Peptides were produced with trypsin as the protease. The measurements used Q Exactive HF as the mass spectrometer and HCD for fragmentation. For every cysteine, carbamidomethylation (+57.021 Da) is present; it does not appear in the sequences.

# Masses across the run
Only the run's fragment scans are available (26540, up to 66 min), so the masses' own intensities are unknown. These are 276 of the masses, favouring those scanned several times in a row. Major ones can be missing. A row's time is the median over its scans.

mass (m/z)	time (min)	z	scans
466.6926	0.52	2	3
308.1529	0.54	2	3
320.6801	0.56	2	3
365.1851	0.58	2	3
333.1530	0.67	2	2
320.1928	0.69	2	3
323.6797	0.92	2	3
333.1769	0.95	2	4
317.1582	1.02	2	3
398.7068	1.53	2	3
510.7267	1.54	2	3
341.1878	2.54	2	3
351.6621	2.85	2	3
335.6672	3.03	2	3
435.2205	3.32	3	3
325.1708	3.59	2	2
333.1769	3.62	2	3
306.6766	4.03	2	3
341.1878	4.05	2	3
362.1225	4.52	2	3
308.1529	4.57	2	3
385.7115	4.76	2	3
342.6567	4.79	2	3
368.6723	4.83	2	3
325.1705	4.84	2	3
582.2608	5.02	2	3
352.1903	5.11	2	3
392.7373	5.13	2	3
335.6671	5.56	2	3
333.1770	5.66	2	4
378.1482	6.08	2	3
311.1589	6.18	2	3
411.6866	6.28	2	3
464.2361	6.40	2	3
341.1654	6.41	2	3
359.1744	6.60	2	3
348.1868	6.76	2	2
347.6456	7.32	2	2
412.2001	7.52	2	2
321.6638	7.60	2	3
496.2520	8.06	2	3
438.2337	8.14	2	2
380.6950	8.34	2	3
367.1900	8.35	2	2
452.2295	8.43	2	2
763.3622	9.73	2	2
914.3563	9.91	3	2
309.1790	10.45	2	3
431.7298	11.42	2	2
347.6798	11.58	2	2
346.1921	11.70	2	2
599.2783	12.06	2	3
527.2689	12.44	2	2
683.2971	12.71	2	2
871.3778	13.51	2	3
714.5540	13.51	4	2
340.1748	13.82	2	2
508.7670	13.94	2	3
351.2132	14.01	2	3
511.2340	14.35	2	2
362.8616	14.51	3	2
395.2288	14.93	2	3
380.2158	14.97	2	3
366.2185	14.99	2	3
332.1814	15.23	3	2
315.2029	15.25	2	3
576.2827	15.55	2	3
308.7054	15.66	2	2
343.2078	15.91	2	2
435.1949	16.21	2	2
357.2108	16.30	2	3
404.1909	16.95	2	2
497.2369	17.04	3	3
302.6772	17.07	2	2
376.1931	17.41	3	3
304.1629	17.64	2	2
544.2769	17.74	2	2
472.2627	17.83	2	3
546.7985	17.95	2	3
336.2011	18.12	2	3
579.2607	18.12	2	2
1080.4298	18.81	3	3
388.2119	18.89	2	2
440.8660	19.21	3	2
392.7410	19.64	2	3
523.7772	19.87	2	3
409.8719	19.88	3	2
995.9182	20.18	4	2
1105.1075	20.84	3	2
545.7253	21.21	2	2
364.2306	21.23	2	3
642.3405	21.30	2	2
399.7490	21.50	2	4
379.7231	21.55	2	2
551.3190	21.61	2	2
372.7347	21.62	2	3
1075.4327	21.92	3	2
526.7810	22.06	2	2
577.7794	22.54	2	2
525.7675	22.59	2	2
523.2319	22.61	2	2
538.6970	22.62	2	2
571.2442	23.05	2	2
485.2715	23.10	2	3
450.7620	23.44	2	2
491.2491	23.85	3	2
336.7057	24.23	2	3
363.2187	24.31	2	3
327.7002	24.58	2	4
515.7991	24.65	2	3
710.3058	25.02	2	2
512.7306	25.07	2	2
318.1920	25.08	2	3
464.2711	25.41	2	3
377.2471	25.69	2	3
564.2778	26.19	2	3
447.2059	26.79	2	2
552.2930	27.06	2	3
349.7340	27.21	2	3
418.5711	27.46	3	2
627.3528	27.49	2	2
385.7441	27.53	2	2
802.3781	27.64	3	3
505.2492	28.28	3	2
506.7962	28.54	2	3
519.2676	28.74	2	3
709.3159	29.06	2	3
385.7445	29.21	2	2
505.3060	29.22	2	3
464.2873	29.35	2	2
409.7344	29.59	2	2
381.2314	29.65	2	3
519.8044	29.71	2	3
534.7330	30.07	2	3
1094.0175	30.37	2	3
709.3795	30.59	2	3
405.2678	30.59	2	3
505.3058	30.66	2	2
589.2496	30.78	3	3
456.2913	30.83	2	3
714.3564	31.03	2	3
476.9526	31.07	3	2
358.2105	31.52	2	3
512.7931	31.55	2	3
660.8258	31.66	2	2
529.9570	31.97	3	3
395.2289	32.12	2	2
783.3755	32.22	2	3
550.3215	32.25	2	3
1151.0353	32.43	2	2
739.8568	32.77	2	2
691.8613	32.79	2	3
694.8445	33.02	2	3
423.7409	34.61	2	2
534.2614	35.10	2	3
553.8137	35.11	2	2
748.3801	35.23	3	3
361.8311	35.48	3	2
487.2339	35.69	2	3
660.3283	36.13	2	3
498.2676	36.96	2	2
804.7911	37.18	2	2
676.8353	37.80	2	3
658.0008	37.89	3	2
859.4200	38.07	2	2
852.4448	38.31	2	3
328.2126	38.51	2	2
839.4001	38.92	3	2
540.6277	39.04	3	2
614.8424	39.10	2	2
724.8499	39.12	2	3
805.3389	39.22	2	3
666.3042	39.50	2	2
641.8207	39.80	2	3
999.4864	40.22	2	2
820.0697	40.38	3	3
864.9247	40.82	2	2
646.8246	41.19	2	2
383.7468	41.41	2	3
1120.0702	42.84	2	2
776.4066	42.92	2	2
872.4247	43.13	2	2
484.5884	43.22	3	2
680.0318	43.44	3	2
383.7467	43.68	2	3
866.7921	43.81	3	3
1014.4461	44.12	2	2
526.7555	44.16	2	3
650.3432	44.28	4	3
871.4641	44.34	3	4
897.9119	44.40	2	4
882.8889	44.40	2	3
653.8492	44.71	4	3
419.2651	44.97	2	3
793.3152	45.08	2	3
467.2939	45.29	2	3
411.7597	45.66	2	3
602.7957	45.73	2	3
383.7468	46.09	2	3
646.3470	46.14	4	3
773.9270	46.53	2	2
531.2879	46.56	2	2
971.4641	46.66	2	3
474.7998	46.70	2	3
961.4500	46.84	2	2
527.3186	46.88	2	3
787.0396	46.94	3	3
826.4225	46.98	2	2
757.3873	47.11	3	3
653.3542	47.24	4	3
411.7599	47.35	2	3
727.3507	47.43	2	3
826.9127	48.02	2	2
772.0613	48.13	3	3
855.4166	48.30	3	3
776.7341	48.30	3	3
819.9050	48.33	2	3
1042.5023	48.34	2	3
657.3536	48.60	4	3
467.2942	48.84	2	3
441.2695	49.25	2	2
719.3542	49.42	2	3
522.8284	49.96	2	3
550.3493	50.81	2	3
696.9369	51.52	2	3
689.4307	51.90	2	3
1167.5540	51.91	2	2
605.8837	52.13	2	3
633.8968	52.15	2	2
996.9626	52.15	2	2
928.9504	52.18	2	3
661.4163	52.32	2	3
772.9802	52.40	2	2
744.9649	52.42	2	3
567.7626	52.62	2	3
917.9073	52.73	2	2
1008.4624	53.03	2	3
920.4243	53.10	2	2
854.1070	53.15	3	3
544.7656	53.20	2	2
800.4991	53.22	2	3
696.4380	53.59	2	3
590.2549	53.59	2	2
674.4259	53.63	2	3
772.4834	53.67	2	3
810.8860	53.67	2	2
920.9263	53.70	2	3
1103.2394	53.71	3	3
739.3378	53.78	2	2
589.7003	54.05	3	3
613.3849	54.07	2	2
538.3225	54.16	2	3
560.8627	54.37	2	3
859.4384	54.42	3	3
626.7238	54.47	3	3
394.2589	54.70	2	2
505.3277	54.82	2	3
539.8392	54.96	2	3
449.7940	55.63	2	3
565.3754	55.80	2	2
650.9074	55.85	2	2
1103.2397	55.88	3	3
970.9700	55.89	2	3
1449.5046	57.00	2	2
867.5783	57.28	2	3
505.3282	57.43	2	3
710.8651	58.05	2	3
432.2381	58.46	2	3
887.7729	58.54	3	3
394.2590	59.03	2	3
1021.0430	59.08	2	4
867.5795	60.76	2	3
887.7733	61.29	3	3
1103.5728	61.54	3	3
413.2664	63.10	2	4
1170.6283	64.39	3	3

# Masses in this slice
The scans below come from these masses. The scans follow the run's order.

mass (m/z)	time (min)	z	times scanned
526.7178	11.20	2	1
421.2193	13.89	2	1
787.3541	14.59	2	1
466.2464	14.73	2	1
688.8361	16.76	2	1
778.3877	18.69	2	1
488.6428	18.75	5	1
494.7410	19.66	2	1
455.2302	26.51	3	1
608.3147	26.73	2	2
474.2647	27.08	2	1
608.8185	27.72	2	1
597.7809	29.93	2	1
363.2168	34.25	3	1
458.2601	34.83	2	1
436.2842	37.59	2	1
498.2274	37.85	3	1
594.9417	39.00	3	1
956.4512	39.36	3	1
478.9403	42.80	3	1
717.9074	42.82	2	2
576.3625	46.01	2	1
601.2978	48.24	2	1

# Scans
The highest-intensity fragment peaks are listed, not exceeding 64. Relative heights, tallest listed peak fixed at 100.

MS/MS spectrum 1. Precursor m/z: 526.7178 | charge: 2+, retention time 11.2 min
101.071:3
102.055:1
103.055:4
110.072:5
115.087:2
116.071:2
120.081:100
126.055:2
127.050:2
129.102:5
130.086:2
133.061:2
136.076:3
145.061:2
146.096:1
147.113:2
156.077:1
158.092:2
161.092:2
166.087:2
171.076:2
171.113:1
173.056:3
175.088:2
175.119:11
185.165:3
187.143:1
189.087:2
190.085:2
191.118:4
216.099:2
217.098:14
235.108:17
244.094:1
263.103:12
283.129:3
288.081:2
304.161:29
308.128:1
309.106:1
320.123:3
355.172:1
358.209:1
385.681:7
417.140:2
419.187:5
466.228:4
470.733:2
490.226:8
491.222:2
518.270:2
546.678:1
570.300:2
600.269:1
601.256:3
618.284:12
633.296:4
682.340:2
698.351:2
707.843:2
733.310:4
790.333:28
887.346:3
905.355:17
Interpretation: FDGDQADER [firm]
Fragment annotation:
| m/z | ion |
|---|---|
| 101.071 | Q immonium |
| 102.055 | E immonium |
| 120.081 | F immonium |
| 145.061 | internal DG-CO |
| 158.092 | y1-NH3 |
| 173.056 | internal DG |
| 175.119 | y1 |
| 216.099 | internal DQ-CO |
| 235.108 | a2 |
| 244.094 | internal DQ |
| 263.103 | b2 |
| 288.081 | internal DGD |
| 304.161 | y2 |
| 320.123 | b3 |
| 417.140 | b4-H2O |
| 419.187 | y3 |
| 490.226 | y4 |
| 600.269 | y5-H2O |
| 601.256 | y5-NH3 |
| 618.284 | y5 |
| 733.310 | y6 |
| 790.333 | y7 |
| 887.346 | y8-H2O |
| 905.355 | y8 |

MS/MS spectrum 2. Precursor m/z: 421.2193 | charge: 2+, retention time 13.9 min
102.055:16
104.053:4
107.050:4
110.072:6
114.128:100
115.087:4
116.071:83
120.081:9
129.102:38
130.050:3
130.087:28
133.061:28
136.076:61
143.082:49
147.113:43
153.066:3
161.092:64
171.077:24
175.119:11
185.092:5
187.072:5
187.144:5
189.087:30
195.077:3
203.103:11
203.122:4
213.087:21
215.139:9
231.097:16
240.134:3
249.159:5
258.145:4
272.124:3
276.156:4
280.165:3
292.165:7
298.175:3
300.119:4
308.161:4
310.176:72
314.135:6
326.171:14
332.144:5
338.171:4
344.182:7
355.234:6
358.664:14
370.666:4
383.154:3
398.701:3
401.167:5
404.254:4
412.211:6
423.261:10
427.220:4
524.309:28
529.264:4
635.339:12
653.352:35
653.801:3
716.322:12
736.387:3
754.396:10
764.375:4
Interpretation: STETIYK [firm]
Fragment annotation:
| m/z | ion |
|---|---|
| 102.055 | E immonium |
| 129.102 | y1-H2O |
| 130.087 | y1-NH3 |
| 136.076 | Y immonium |
| 147.113 | y1 |
| 161.092 | a2 |
| 171.077 | b2-H2O |
| 187.144 | internal TI-CO |
| 189.087 | b2 |
| 203.103 | internal TE-CO |
| 213.087 | internal TE-H2O |
| 215.139 | internal TI |
| 231.097 | internal TE |
| 292.165 | y2-H2O |
| 300.119 | b3-H2O |
| 310.176 | y2 |
| 314.135 | internal TET-H2O |
| 326.171 | internal ETI-H2O |
| 332.144 | internal TET |
| 344.182 | internal ETI |
| 401.167 | b4-H2O |
| 412.211 | prec-H2O^2+ |
| 423.261 | y3 |
| 524.309 | y4 |
| 635.339 | y5-H2O |
| 653.352 | y5 |
| 736.387 | y6-H2O |
| 754.396 | y6 |

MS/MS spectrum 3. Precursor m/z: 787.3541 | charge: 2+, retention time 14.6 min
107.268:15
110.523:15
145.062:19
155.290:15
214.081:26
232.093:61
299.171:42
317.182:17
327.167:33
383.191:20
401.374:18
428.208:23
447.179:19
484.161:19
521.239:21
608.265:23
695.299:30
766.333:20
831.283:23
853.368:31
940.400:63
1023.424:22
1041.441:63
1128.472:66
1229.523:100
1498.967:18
Interpretation: SGSITSTSSASSNMEK [firm]
Fragment annotation:
| m/z | ion |
|---|---|
| 145.062 | b2 |
| 214.081 | b3-H2O |
| 232.093 | b3 |
| 327.167 | b4-H2O |
| 428.208 | b5-H2O |
| 521.239 | y4 |
| 608.265 | y5 |
| 695.299 | y6 |
| 766.333 | y7 |
| 853.368 | y8 |
| 940.400 | y9 |
| 1023.424 | y10-H2O |
| 1041.441 | y10 |
| 1128.472 | y11 |
| 1229.523 | y12 |

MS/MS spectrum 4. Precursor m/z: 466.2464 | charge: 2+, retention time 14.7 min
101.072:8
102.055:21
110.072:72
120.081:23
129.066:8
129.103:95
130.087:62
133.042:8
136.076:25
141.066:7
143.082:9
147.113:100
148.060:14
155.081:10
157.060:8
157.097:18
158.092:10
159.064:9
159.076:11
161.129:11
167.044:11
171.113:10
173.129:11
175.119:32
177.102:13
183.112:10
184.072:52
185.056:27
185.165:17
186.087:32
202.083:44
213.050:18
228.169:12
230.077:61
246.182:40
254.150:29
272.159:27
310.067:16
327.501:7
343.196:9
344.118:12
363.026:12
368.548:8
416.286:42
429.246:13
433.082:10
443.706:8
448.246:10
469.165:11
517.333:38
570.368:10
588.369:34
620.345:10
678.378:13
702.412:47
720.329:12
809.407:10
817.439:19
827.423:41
Interpretation: NDNATGLVK [firm]
Fragment annotation:
| m/z | ion |
|---|---|
| 129.103 | y1-H2O |
| 130.087 | y1-NH3 |
| 147.113 | y1 |
| 202.083 | a2 |
| 213.050 | b2-NH3 |
| 228.169 | y2-H2O |
| 230.077 | b2 |
| 246.182 | y2 |
| 254.150 | internal TGL-H2O |
| 272.159 | internal TGL |
| 343.196 | y7-NH3^2+ |
| 344.118 | b3 |
| 416.286 | y4 |
| 517.333 | y5 |
| 588.369 | y6 |
| 702.412 | y7 |
| 817.439 | y8 |

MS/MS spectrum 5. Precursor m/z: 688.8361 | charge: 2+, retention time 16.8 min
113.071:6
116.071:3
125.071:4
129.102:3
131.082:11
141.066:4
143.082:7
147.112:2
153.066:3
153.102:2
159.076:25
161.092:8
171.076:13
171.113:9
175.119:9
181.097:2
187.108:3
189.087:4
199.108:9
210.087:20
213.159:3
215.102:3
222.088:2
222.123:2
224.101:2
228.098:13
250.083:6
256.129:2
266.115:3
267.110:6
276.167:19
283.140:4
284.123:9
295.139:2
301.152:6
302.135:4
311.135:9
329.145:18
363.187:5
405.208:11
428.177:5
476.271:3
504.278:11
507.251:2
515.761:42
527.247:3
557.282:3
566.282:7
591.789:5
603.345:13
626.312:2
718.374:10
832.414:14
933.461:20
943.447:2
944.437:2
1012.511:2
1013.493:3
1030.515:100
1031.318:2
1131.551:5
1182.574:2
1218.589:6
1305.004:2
Interpretation: GTSTPTNDVVETR [firm]
Fragment annotation:
| m/z | ion |
|---|---|
| 131.082 | a2 |
| 141.066 | b2-H2O |
| 159.076 | b2 |
| 161.092 | internal TS-CO |
| 171.076 | internal TS-H2O |
| 171.113 | internal TP-CO |
| 175.119 | y1 |
| 181.097 | internal TP-H2O |
| 187.108 | internal DV-CO |
| 189.087 | internal TS |
| 199.108 | internal TP |
| 215.102 | internal DV |
| 228.098 | b3-H2O |
| 276.167 | y2 |
| 329.145 | b4-H2O |
| 405.208 | y3 |
| 428.177 | internal PTND |
| 504.278 | y4 |
| 507.251 | y9-NH3^2+ |
| 515.761 | y9^2+ |
| 527.247 | b6-H2O |
| 557.282 | y10-H2O^2+ |
| 566.282 | y10^2+ |
| 603.345 | y5 |
| 626.312 | internal PTNDVV |
| 718.374 | y6 |
| 832.414 | y7 |
| 933.461 | y8 |
| 1012.511 | y9-H2O |
| 1013.493 | y9-NH3 |
| 1030.515 | y9 |
| 1131.551 | y10 |
| 1218.589 | y11 |

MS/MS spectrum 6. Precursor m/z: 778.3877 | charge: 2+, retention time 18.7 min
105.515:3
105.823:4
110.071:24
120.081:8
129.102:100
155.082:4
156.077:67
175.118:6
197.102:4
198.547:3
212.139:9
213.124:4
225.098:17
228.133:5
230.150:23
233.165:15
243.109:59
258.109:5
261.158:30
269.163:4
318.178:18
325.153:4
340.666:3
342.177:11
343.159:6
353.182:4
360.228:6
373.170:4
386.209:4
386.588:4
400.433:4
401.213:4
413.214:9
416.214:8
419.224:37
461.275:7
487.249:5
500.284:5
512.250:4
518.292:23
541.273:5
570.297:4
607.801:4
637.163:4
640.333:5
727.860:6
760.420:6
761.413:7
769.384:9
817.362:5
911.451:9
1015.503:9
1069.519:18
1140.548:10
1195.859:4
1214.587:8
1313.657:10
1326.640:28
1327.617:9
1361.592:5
Interpretation: TKGEAGTGDVVQAVSH [firm]
Fragment annotation:
| m/z | ion |
|---|---|
| 110.071 | H immonium |
| 156.077 | y1 |
| 212.139 | b2-H2O |
| 213.124 | b2-NH3 |
| 225.098 | y2-H2O |
| 228.133 | internal VQ |
| 230.150 | b2 |
| 243.109 | y2 |
| 258.109 | internal GEA |
| 269.163 | b3-H2O |
| 342.177 | y3 |
| 343.159 | b8-NH3^2+ |
| 373.170 | internal TGDV |
| 413.214 | y4 |
| 416.214 | b4 |
| 487.249 | b5 |
| 541.273 | y5 |
| 607.801 | b13^2+ |
| 640.333 | y6 |
| 727.860 | y15^2+ |
| 769.384 | prec-H2O^2+ |
| 817.362 | b9 |
| 911.451 | y9 |
| 1015.503 | b11 |
| 1069.519 | y11 |
| 1140.548 | y12 |
| 1214.587 | b13 |
| 1313.657 | b14 |
| 1326.640 | y14 |

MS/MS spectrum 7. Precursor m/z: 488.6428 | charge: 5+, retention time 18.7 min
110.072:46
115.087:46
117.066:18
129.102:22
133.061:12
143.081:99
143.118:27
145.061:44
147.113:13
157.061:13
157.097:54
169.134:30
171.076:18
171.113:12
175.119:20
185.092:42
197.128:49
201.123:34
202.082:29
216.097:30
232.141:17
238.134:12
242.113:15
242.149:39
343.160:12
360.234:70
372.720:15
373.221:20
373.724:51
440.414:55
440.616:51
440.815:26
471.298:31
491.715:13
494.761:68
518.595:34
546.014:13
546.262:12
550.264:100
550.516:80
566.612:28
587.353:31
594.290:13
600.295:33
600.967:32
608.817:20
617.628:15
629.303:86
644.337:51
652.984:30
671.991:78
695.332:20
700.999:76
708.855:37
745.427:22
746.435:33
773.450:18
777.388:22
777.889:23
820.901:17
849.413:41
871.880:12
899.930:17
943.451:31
Interpretation: AAVPSGASTGSHEAVELRDEDKGR [firm]
Fragment annotation:
| m/z | ion |
|---|---|
| 110.072 | H immonium |
| 115.087 | a2 |
| 117.066 | internal SG-CO |
| 143.081 | b2 |
| 143.118 | internal AV-CO |
| 145.061 | internal SG |
| 157.097 | internal PS-CO |
| 169.134 | internal VP-CO |
| 171.113 | internal AV |
| 175.119 | y1 |
| 185.092 | internal PS |
| 197.128 | internal VP |
| 216.097 | internal SGA |
| 232.141 | y2 |
| 238.134 | y4^2+ |
| 242.113 | internal PSG |
| 242.149 | b3 |
| 360.234 | y3 |
| 440.414 | y21^5+ |
| 440.616 | y21^5+ iso1 |
| 440.815 | y21^5+ iso2 |
| 494.761 | y8^2+ |
| 518.595 | y13^3+ |
| 566.612 | y15^3+ |
| 600.295 | y16^3+ |
| 608.817 | y10^2+ |
| 629.303 | y17^3+ |
| 644.337 | y11^2+ |
| 652.984 | y18^3+ |
| 671.991 | y19^3+ |
| 700.999 | y20^3+ |
| 708.855 | y12^2+ |
| 777.388 | y13^2+ |
| 777.889 | y13^2+ iso1 |
| 820.901 | y14^2+ |
| 849.413 | y15^2+ |
| 899.930 | y16^2+ |
| 943.451 | y17^2+ |

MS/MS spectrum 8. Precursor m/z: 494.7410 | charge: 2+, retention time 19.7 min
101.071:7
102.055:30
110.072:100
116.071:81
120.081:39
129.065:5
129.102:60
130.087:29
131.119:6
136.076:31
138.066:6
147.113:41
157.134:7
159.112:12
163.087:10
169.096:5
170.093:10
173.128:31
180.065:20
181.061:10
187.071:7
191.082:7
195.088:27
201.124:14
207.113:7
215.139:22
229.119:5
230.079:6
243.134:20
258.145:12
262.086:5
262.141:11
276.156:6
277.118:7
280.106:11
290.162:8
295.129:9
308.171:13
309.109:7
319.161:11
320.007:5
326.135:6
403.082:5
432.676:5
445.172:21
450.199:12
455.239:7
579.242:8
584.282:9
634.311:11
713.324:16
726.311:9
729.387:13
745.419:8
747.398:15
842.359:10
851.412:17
Interpretation: HGLFEEEK [firm]
Fragment annotation:
| m/z | ion |
|---|---|
| 102.055 | E immonium |
| 110.072 | H immonium |
| 120.081 | F immonium |
| 129.102 | y1-H2O |
| 130.087 | y1-NH3 |
| 147.113 | y1 |
| 195.088 | b2 |
| 258.145 | y2-H2O |
| 276.156 | y2 |
| 290.162 | b3-H2O |
| 308.171 | b3 |
| 455.239 | b4 |
| 584.282 | b5 |
| 713.324 | b6 |
| 842.359 | b7 |
| 851.412 | y7 |

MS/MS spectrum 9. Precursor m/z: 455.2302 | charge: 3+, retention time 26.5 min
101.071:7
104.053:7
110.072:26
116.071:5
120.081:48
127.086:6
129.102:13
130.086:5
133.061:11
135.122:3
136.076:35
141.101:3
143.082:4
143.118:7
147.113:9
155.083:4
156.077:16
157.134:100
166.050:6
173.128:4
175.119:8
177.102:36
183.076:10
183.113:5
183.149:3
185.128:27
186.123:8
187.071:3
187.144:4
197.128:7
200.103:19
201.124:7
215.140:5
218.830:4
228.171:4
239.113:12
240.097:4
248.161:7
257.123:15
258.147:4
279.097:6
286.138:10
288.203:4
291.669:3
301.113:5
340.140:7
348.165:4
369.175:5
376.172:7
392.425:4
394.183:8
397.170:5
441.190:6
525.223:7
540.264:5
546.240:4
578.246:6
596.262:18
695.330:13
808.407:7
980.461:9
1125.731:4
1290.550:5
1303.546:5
Interpretation: AIAQGDLVAMHTH [firm]
Fragment annotation:
| m/z | ion |
|---|---|
| 101.071 | Q immonium |
| 104.053 | M immonium |
| 110.072 | H immonium |
| 156.077 | y1 |
| 157.134 | a2 |
| 185.128 | b2 |
| 200.103 | internal AQ |
| 228.171 | a3 |
| 239.113 | y2-H2O |
| 257.123 | y2 |
| 286.138 | internal GDL |
| 301.113 | internal QGD |
| 348.165 | y6^2+ |
| 376.172 | y3-H2O |
| 394.183 | y3 |
| 441.190 | internal AMHT |
| 525.223 | y4 |
| 578.246 | y5-H2O |
| 596.262 | y5 |
| 695.330 | y6 |
| 808.407 | y7 |
| 980.461 | y9 |

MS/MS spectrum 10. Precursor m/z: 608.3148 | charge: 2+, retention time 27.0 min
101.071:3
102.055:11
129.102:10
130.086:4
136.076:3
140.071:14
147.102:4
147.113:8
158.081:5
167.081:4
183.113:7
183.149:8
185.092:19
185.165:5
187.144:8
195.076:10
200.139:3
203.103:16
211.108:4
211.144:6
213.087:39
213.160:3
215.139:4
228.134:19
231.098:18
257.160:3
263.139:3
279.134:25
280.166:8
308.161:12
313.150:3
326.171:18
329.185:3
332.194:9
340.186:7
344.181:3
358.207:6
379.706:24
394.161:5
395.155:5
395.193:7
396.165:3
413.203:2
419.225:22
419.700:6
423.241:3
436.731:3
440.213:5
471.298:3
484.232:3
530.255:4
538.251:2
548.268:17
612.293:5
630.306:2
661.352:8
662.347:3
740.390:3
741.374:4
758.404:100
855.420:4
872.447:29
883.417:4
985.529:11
Interpretation: ETLNPLESGQK [firm]
Fragment annotation:
| m/z | ion |
|---|---|
| 101.071 | Q immonium |
| 102.055 | a1 |
| 129.102 | y1-H2O |
| 130.086 | y1-NH3 |
| 147.113 | y1 |
| 183.149 | internal PL-CO |
| 187.144 | internal TL-CO |
| 200.139 | internal LN-CO |
| 203.103 | a2 |
| 211.144 | internal PL |
| 213.087 | b2-H2O |
| 215.139 | internal TL |
| 228.134 | internal LN |
| 231.098 | b2 |
| 257.160 | y2-H2O |
| 326.171 | b3-H2O |
| 332.194 | y3 |
| 340.186 | internal PLE |
| 344.181 | b3 |
| 379.706 | y7^2+ |
| 419.225 | y4 |
| 436.731 | y8^2+ |
| 440.213 | b4-H2O |
| 530.255 | y5-H2O |
| 538.251 | b5-NH3 |
| 548.268 | y5 |
| 661.352 | y6 |
| 740.390 | y7-H2O |
| 741.374 | y7-NH3 |
| 758.404 | y7 |
| 855.420 | y8-NH3 |
| 872.447 | y8 |
| 985.529 | y9 |

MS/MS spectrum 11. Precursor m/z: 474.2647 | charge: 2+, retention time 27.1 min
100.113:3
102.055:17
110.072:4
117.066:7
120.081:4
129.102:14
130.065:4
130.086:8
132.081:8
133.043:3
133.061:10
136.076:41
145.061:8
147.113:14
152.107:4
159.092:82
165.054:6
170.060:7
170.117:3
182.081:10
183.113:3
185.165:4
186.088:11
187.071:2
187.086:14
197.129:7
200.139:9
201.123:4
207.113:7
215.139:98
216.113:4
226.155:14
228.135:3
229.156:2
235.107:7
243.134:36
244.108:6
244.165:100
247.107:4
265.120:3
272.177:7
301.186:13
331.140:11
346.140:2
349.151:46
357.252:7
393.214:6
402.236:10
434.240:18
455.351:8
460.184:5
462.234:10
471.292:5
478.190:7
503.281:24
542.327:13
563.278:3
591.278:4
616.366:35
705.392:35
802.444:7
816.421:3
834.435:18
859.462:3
Interpretation: LEYANIPK [firm]
Fragment annotation:
| m/z | ion |
|---|---|
| 102.055 | E immonium |
| 129.102 | y1-H2O |
| 130.086 | y1-NH3 |
| 136.076 | Y immonium |
| 147.113 | y1 |
| 186.088 | internal AN |
| 200.139 | internal NI-CO |
| 207.113 | internal YA-CO |
| 215.139 | a2 |
| 226.155 | y2-H2O |
| 228.135 | internal NI |
| 235.107 | internal YA |
| 243.134 | b2 |
| 244.165 | y2 |
| 349.151 | internal YAN |
| 357.252 | y3 |
| 462.234 | internal YANI |
| 471.292 | y4 |
| 478.190 | internal EYAN |
| 542.327 | y5 |
| 563.278 | a5 |
| 591.278 | b5 |
| 705.392 | y6 |
| 816.421 | y7-H2O |
| 834.435 | y7 |

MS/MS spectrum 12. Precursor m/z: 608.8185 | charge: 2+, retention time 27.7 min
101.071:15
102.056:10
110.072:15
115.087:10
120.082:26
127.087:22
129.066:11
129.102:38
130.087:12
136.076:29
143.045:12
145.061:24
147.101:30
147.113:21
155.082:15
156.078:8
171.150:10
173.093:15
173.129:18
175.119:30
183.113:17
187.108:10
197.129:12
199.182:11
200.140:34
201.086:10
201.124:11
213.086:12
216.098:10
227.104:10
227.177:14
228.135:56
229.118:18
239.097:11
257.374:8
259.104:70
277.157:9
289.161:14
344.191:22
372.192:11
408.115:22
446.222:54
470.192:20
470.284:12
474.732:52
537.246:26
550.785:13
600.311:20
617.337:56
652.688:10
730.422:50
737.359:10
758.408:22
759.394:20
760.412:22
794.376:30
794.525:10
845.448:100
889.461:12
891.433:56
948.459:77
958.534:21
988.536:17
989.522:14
Interpretation: SGNIDITNINR [firm]
Fragment annotation:
| m/z | ion |
|---|---|
| 145.061 | b2 |
| 175.119 | y1 |
| 259.104 | b3 |
| 289.161 | y2 |
| 344.191 | a4 |
| 372.192 | b4 |
| 470.192 | b5-NH3 |
| 600.311 | prec-NH3^2+ |
| 617.337 | y5 |
| 730.422 | y6 |
| 845.448 | y7 |
| 958.534 | y8 |

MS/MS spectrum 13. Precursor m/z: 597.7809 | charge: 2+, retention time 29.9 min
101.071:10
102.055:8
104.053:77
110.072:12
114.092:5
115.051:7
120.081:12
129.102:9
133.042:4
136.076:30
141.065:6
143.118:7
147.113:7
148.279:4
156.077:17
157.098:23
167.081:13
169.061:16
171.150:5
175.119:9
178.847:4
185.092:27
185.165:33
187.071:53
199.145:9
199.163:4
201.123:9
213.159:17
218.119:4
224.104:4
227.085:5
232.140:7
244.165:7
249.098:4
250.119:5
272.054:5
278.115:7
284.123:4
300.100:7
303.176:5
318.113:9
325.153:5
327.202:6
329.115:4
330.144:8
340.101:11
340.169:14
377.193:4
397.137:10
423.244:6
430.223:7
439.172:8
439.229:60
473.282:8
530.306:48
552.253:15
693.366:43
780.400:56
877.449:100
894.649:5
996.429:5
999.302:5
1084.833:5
Interpretation: EGMPSYGGLAGR [firm]
Fragment annotation:
| m/z | ion |
|---|---|
| 102.055 | a1 |
| 104.053 | M immonium |
| 115.051 | internal GG |
| 136.076 | Y immonium |
| 157.098 | internal PS-CO |
| 167.081 | internal PS-H2O |
| 169.061 | b2-H2O |
| 175.119 | y1 |
| 185.092 | internal PS |
| 187.071 | b2 |
| 232.140 | y2 |
| 278.115 | internal YGG |
| 300.100 | b3-H2O |
| 303.176 | y3 |
| 318.113 | b3 |
| 430.223 | y9-H2O^2+ |
| 439.229 | y9^2+ |
| 473.282 | y5 |
| 530.306 | y6 |
| 693.366 | y7 |
| 780.400 | y8 |
| 877.449 | y9 |

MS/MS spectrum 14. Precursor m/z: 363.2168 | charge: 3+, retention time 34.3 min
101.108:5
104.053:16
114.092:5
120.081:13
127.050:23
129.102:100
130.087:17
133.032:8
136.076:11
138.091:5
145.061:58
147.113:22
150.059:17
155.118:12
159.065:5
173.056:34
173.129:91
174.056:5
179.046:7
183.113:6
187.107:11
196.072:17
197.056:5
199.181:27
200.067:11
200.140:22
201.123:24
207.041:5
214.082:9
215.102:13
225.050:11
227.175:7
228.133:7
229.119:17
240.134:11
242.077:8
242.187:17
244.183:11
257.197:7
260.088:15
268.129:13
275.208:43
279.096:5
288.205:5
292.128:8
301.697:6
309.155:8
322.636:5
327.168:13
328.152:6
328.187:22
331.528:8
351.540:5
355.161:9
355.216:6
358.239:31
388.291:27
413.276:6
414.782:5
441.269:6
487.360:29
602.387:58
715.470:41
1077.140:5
Interpretation: DGSIIDVIKK [firm]
Fragment annotation:
| m/z | ion |
|---|---|
| 101.108 | K immonium |
| 129.102 | y1-H2O |
| 130.087 | y1-NH3 |
| 145.061 | a2 |
| 147.113 | y1 |
| 173.056 | b2 |
| 242.077 | b3-H2O |
| 244.183 | y4^2+ |
| 257.197 | y2-H2O |
| 260.088 | b3 |
| 275.208 | y2 |
| 301.697 | y5^2+ |
| 328.187 | internal IDV |
| 355.161 | b4-H2O |
| 358.239 | y6^2+ |
| 388.291 | y3 |
| 414.782 | y7^2+ |
| 441.269 | internal IIDV |
| 487.360 | y4 |
| 602.387 | y5 |
| 715.470 | y6 |

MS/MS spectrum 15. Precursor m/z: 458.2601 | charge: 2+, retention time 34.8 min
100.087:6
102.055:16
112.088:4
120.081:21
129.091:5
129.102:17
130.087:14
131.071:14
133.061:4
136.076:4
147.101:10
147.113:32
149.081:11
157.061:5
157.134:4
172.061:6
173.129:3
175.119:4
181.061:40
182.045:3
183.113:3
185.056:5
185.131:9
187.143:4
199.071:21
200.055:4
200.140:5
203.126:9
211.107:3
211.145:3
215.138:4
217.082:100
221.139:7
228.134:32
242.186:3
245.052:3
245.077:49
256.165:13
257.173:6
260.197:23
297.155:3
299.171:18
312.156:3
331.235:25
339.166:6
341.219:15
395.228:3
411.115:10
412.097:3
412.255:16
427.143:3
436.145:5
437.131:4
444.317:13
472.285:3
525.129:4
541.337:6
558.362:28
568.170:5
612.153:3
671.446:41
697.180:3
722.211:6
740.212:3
Interpretation: DELNLALK [firm]
Fragment annotation:
| m/z | ion |
|---|---|
| 102.055 | E immonium |
| 129.102 | y1-H2O |
| 130.087 | y1-NH3 |
| 147.113 | y1 |
| 157.134 | internal LA-CO |
| 185.131 | internal LA |
| 200.140 | internal LN-CO |
| 217.082 | a2 |
| 228.134 | internal LN |
| 242.186 | y2-H2O |
| 245.077 | b2 |
| 260.197 | y2 |
| 299.171 | internal NLA |
| 331.235 | y3 |
| 341.219 | internal LNL |
| 412.255 | internal LNLA |
| 444.317 | y4 |
| 541.337 | y5-NH3 |
| 558.362 | y5 |
| 671.446 | y6 |

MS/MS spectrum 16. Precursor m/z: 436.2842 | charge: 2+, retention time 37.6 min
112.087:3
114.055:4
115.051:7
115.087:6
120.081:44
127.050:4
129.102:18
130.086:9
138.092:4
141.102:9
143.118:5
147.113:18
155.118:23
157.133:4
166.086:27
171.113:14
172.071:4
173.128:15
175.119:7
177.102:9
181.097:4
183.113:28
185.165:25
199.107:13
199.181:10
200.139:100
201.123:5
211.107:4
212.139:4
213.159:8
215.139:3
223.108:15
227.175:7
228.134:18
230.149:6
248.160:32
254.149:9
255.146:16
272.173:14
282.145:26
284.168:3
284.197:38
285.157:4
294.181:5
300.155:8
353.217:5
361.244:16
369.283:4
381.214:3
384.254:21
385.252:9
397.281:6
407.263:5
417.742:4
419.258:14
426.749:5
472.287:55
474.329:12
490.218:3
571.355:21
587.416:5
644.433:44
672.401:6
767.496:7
Interpretation: NLGILITK [firm]
Fragment annotation:
| m/z | ion |
|---|---|
| 129.102 | y1-H2O |
| 130.086 | y1-NH3 |
| 147.113 | y1 |
| 200.139 | a2 |
| 211.107 | b2-NH3 |
| 228.134 | b2 |
| 230.149 | y2-H2O |
| 248.160 | y2 |
| 284.197 | internal LGI |
| 285.157 | b3 |
| 361.244 | y3 |
| 381.214 | b4-NH3 |
| 397.281 | internal LGIL |
| 474.329 | y4 |
| 587.416 | y5 |
| 644.433 | y6 |

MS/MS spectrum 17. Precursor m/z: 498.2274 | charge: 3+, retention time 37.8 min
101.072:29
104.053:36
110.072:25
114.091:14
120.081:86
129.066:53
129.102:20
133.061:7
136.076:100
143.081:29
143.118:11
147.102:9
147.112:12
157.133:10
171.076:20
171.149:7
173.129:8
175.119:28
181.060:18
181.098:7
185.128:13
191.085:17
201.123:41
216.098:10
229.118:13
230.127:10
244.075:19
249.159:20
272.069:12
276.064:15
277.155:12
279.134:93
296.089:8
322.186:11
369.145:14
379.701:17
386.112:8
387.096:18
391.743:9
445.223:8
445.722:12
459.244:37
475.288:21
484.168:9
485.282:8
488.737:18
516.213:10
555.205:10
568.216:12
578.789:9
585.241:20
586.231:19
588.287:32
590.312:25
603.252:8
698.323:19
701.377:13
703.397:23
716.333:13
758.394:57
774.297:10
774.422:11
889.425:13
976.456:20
Interpretation: QCDLSMGLEHFR [firm]
Fragment annotation:
| m/z | ion |
|---|---|
| 101.072 | a1 |
| 104.053 | M immonium |
| 110.072 | H immonium |
| 120.081 | F immonium |
| 175.119 | y1 |
| 230.127 | y3^2+ |
| 272.069 | b2-NH3 |
| 322.186 | y2 |
| 379.701 | y6^2+ |
| 386.112 | b3-H2O |
| 387.096 | b3-NH3 |
| 445.223 | y7^2+ |
| 459.244 | y3 |
| 488.737 | y8^2+ |
| 586.231 | b5-H2O |
| 588.287 | y4 |
| 701.377 | y5 |
| 758.394 | y6 |
| 774.297 | b7-H2O |
| 889.425 | y7 |
| 976.456 | y8 |

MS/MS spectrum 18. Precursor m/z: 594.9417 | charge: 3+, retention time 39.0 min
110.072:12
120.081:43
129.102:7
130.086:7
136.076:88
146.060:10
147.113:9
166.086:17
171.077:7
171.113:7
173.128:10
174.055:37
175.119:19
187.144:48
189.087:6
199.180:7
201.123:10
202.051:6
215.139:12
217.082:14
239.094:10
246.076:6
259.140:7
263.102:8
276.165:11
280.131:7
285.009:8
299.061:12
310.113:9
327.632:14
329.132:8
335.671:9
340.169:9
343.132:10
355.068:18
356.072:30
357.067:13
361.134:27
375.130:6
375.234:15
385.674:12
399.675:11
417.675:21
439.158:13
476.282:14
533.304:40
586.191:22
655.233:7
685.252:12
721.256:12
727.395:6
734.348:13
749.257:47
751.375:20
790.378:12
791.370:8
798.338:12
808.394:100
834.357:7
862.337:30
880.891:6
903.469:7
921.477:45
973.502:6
Interpretation: GDHEM(+15.99)YLLGW(+31.99)GTVTR [good]
Fragment annotation:
| m/z | ion |
|---|---|
| 110.072 | H immonium |
| 136.076 | Y immonium |
| 171.113 | internal LG |
| 173.128 | internal TV-CO |
| 175.119 | y1 |
| 201.123 | internal TV |
| 259.140 | y2-NH3 |
| 276.165 | y2 |
| 310.113 | b3 |
| 375.130 | b6^2+ |
| 375.234 | y3 |
| 439.158 | b4 |
| 476.282 | y4 |
| 533.304 | y5 |
| 586.191 | b5 |
| 685.252 | b6-CH4SO |
| 721.256 | a6 |
| 734.348 | y6-NH3 |
| 749.257 | b6 |
| 751.375 | y6 |
| 790.378 | y7-H2O |
| 791.370 | y7-NH3 |
| 798.338 | b7-CH4SO |
| 808.394 | y7 |
| 862.337 | b7 |
| 903.469 | y8-H2O |
| 921.477 | y8 |

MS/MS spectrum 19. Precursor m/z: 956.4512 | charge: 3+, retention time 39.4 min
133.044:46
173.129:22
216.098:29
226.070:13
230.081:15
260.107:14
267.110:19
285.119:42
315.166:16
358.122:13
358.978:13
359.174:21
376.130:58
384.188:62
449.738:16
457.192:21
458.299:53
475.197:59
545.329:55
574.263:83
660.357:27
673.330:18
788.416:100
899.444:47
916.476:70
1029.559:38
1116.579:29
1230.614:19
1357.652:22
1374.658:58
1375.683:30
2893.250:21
Interpretation: NTCVVVGYDNEEIGSNSIQGADSPTLK [firm]
Fragment annotation:
| m/z | ion |
|---|---|
| 133.044 | C(cam) immonium |
| 216.098 | b2 |
| 260.107 | internal CV |
| 315.166 | internal NSI |
| 358.122 | b3-H2O |
| 359.174 | internal CVV |
| 376.130 | b3 |
| 449.738 | y9-H2O^2+ |
| 457.192 | b4-H2O |
| 458.299 | y4 |
| 475.197 | b4 |
| 545.329 | y5 |
| 574.263 | b5 |
| 660.357 | y6 |
| 673.330 | b6 |
| 788.416 | y8 |
| 899.444 | y9-NH3 |
| 916.476 | y9 |
| 1029.559 | y10 |
| 1116.579 | y11 |
| 1357.652 | y14-NH3 |

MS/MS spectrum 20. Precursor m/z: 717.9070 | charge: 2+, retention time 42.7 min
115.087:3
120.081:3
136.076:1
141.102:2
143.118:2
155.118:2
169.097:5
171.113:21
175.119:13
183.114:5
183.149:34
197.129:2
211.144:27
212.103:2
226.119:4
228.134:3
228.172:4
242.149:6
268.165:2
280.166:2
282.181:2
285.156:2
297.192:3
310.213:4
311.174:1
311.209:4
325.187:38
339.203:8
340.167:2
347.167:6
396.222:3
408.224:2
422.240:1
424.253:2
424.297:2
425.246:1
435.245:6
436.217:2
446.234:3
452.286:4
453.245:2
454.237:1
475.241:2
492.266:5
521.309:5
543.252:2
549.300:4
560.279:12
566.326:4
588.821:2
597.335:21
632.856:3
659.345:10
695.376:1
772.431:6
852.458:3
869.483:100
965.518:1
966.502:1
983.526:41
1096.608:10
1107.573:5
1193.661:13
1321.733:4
Interpretation: IGAPLNPIVNVGDR [firm]
Fragment annotation:
| m/z | ion |
|---|---|
| 141.102 | internal AP-CO |
| 143.118 | a2 |
| 169.097 | internal AP |
| 171.113 | b2 |
| 175.119 | y1 |
| 183.149 | internal PL-CO |
| 211.144 | internal PL |
| 212.103 | internal NP |
| 226.119 | internal GAP |
| 228.134 | internal LN |
| 242.149 | b3 |
| 282.181 | internal APL |
| 310.213 | internal PIV |
| 311.209 | a4 |
| 325.187 | internal PLN |
| 339.203 | b4 |
| 347.167 | y3 |
| 396.222 | internal APLN |
| 422.240 | internal PLNP |
| 424.253 | internal NPIV |
| 435.245 | y8^2+ |
| 446.234 | y4 |
| 452.286 | b5 |
| 492.266 | y9^2+ |
| 543.252 | y5-NH3 |
| 549.300 | b6-NH3 |
| 560.279 | y5 |
| 566.326 | b6 |
| 588.821 | y11-NH3^2+ |
| 597.335 | y11^2+ |
| 632.856 | y12^2+ |
| 659.345 | y6 |
| 772.431 | y7 |
| 852.458 | y8-NH3 |
| 869.483 | y8 |
| 965.518 | y9-H2O |
| 966.502 | y9-NH3 |
| 983.526 | y9 |
| 1096.608 | y10 |
| 1193.661 | y11 |
| 1321.733 | y13 |

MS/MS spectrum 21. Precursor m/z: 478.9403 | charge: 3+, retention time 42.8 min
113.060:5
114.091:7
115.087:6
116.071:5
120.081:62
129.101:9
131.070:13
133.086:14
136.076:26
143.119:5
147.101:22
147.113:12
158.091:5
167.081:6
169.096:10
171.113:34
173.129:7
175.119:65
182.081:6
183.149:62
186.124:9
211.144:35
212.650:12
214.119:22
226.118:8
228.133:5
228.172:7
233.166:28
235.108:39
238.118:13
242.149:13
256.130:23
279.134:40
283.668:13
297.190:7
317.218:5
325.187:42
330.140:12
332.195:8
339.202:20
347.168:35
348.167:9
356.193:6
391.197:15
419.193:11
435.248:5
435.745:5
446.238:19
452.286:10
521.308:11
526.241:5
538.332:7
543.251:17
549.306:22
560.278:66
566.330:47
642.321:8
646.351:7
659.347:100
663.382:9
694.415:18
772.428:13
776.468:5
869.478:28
The same neutral mass as scan 20, in a different charge state and at about the same time. The peaks in common include that scan's y1, y3, y4, y5, y6, y7, y8 and y8^2+.
Interpretation: IGAPLNPIVNVGDR [firm]
Fragment annotation:
| m/z | ion |
|---|---|
| 143.119 | a2 |
| 158.091 | y1-NH3 |
| 169.096 | internal AP |
| 171.113 | b2 |
| 175.119 | y1 |
| 183.149 | internal PL-CO |
| 186.124 | internal VN-CO |
| 211.144 | internal PL |
| 214.119 | internal VN |
| 226.118 | internal GAP |
| 228.133 | internal LN |
| 242.149 | b3 |
| 325.187 | internal PLN |
| 330.140 | y3-NH3 |
| 339.202 | b4 |
| 347.168 | y3 |
| 435.248 | y8^2+ |
| 446.238 | y4 |
| 452.286 | b5 |
| 538.332 | a6 |
| 543.251 | y5-NH3 |
| 549.306 | b6-NH3 |
| 560.278 | y5 |
| 566.330 | b6 |
| 642.321 | y6-NH3 |
| 646.351 | b7-NH3 |
| 659.347 | y6 |
| 663.382 | b7 |
| 772.428 | y7 |
| 776.468 | b8 |
| 869.478 | y8 |

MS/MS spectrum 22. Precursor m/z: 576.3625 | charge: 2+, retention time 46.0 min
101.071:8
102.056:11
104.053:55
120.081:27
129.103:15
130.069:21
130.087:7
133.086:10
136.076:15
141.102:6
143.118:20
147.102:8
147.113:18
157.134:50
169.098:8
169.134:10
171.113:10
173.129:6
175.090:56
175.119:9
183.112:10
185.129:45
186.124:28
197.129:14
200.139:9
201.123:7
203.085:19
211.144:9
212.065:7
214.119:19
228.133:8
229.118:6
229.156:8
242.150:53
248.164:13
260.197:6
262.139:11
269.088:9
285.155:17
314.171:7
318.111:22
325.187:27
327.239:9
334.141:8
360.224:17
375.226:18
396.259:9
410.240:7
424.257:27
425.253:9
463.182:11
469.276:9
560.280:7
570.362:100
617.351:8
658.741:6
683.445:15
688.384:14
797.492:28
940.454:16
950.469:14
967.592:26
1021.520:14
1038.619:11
Interpretation: LAGLNIPLNVK [firm]
Fragment annotation:
| m/z | ion |
|---|---|
| 129.103 | y1-H2O |
| 130.087 | y1-NH3 |
| 147.113 | y1 |
| 157.134 | a2 |
| 185.129 | b2 |
| 229.156 | y2-NH3 |
| 242.150 | b3 |
| 285.155 | internal GLN |
| 325.187 | internal NIP |
| 360.224 | y3 |
| 424.257 | internal PLNV |
| 469.276 | b5 |
| 570.362 | y5 |
| 683.445 | y6 |
| 797.492 | y7 |
| 967.592 | y9 |

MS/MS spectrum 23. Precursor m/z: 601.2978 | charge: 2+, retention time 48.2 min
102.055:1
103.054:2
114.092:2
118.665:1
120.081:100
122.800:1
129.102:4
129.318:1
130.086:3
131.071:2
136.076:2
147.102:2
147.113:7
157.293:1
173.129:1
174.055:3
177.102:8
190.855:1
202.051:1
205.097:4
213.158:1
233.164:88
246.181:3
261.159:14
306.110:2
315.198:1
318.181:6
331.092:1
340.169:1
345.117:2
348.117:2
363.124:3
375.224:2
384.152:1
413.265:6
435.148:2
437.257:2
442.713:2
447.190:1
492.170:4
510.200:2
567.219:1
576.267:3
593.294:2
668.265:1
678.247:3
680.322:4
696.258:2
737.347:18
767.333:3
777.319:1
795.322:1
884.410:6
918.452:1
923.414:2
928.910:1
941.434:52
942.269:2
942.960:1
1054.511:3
Interpretation: FIGFGSW(+31.99)EVK [good]
Fragment annotation:
| m/z | ion |
|---|---|
| 102.055 | E immonium |
| 120.081 | F immonium |
| 129.102 | y1-H2O |
| 130.086 | y1-NH3 |
| 147.113 | y1 |
| 177.102 | internal GF-CO |
| 205.097 | internal GF |
| 233.164 | a2 |
| 246.181 | y2 |
| 261.159 | b2 |
| 306.110 | internal SW(+31.99) |
| 318.181 | b3 |
| 348.117 | internal W(+31.99)E |
| 375.224 | y3 |
| 435.148 | internal SW(+31.99)E |
| 442.713 | y7^2+ |
| 447.190 | internal W(+31.99)EV |
| 492.170 | internal GSW(+31.99)E |
| 510.200 | internal FGSW(+31.99) |
| 576.267 | y4-NH3 |
| 593.294 | y4 |
| 680.322 | y5 |
| 737.347 | y6 |
| 884.410 | y7 |
| 923.414 | y8-H2O |
| 941.434 | y8 |
| 1054.511 | y9 |

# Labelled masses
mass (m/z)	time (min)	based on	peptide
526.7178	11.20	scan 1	FDGDQADER
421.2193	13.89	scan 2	STETIYK
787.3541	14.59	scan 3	SGSITSTSSASSNMEK
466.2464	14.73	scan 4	NDNATGLVK
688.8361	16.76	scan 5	GTSTPTNDVVETR
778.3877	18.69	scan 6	TKGEAGTGDVVQAVSH
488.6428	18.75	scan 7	AAVPSGASTGSHEAVELRDEDKGR
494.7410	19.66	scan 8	HGLFEEEK
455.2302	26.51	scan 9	AIAQGDLVAMHTH
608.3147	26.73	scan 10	ETLNPLESGQK
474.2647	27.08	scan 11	LEYANIPK
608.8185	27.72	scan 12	SGNIDITNINR
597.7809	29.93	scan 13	EGMPSYGGLAGR
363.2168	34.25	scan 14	DGSIIDVIKK
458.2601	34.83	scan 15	DELNLALK
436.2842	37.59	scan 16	NLGILITK
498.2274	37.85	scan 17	QCDLSMGLEHFR
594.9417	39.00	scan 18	GDHEM(+15.99)YLLGW(+31.99)GTVTR
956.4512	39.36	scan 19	NTCVVVGYDNEEIGSNSIQGADSPTLK
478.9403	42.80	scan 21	IGAPLNPIVNVGDR
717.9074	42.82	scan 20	IGAPLNPIVNVGDR
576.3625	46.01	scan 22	LAGLNIPLNVK
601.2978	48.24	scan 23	FIGFGSW(+31.99)EVK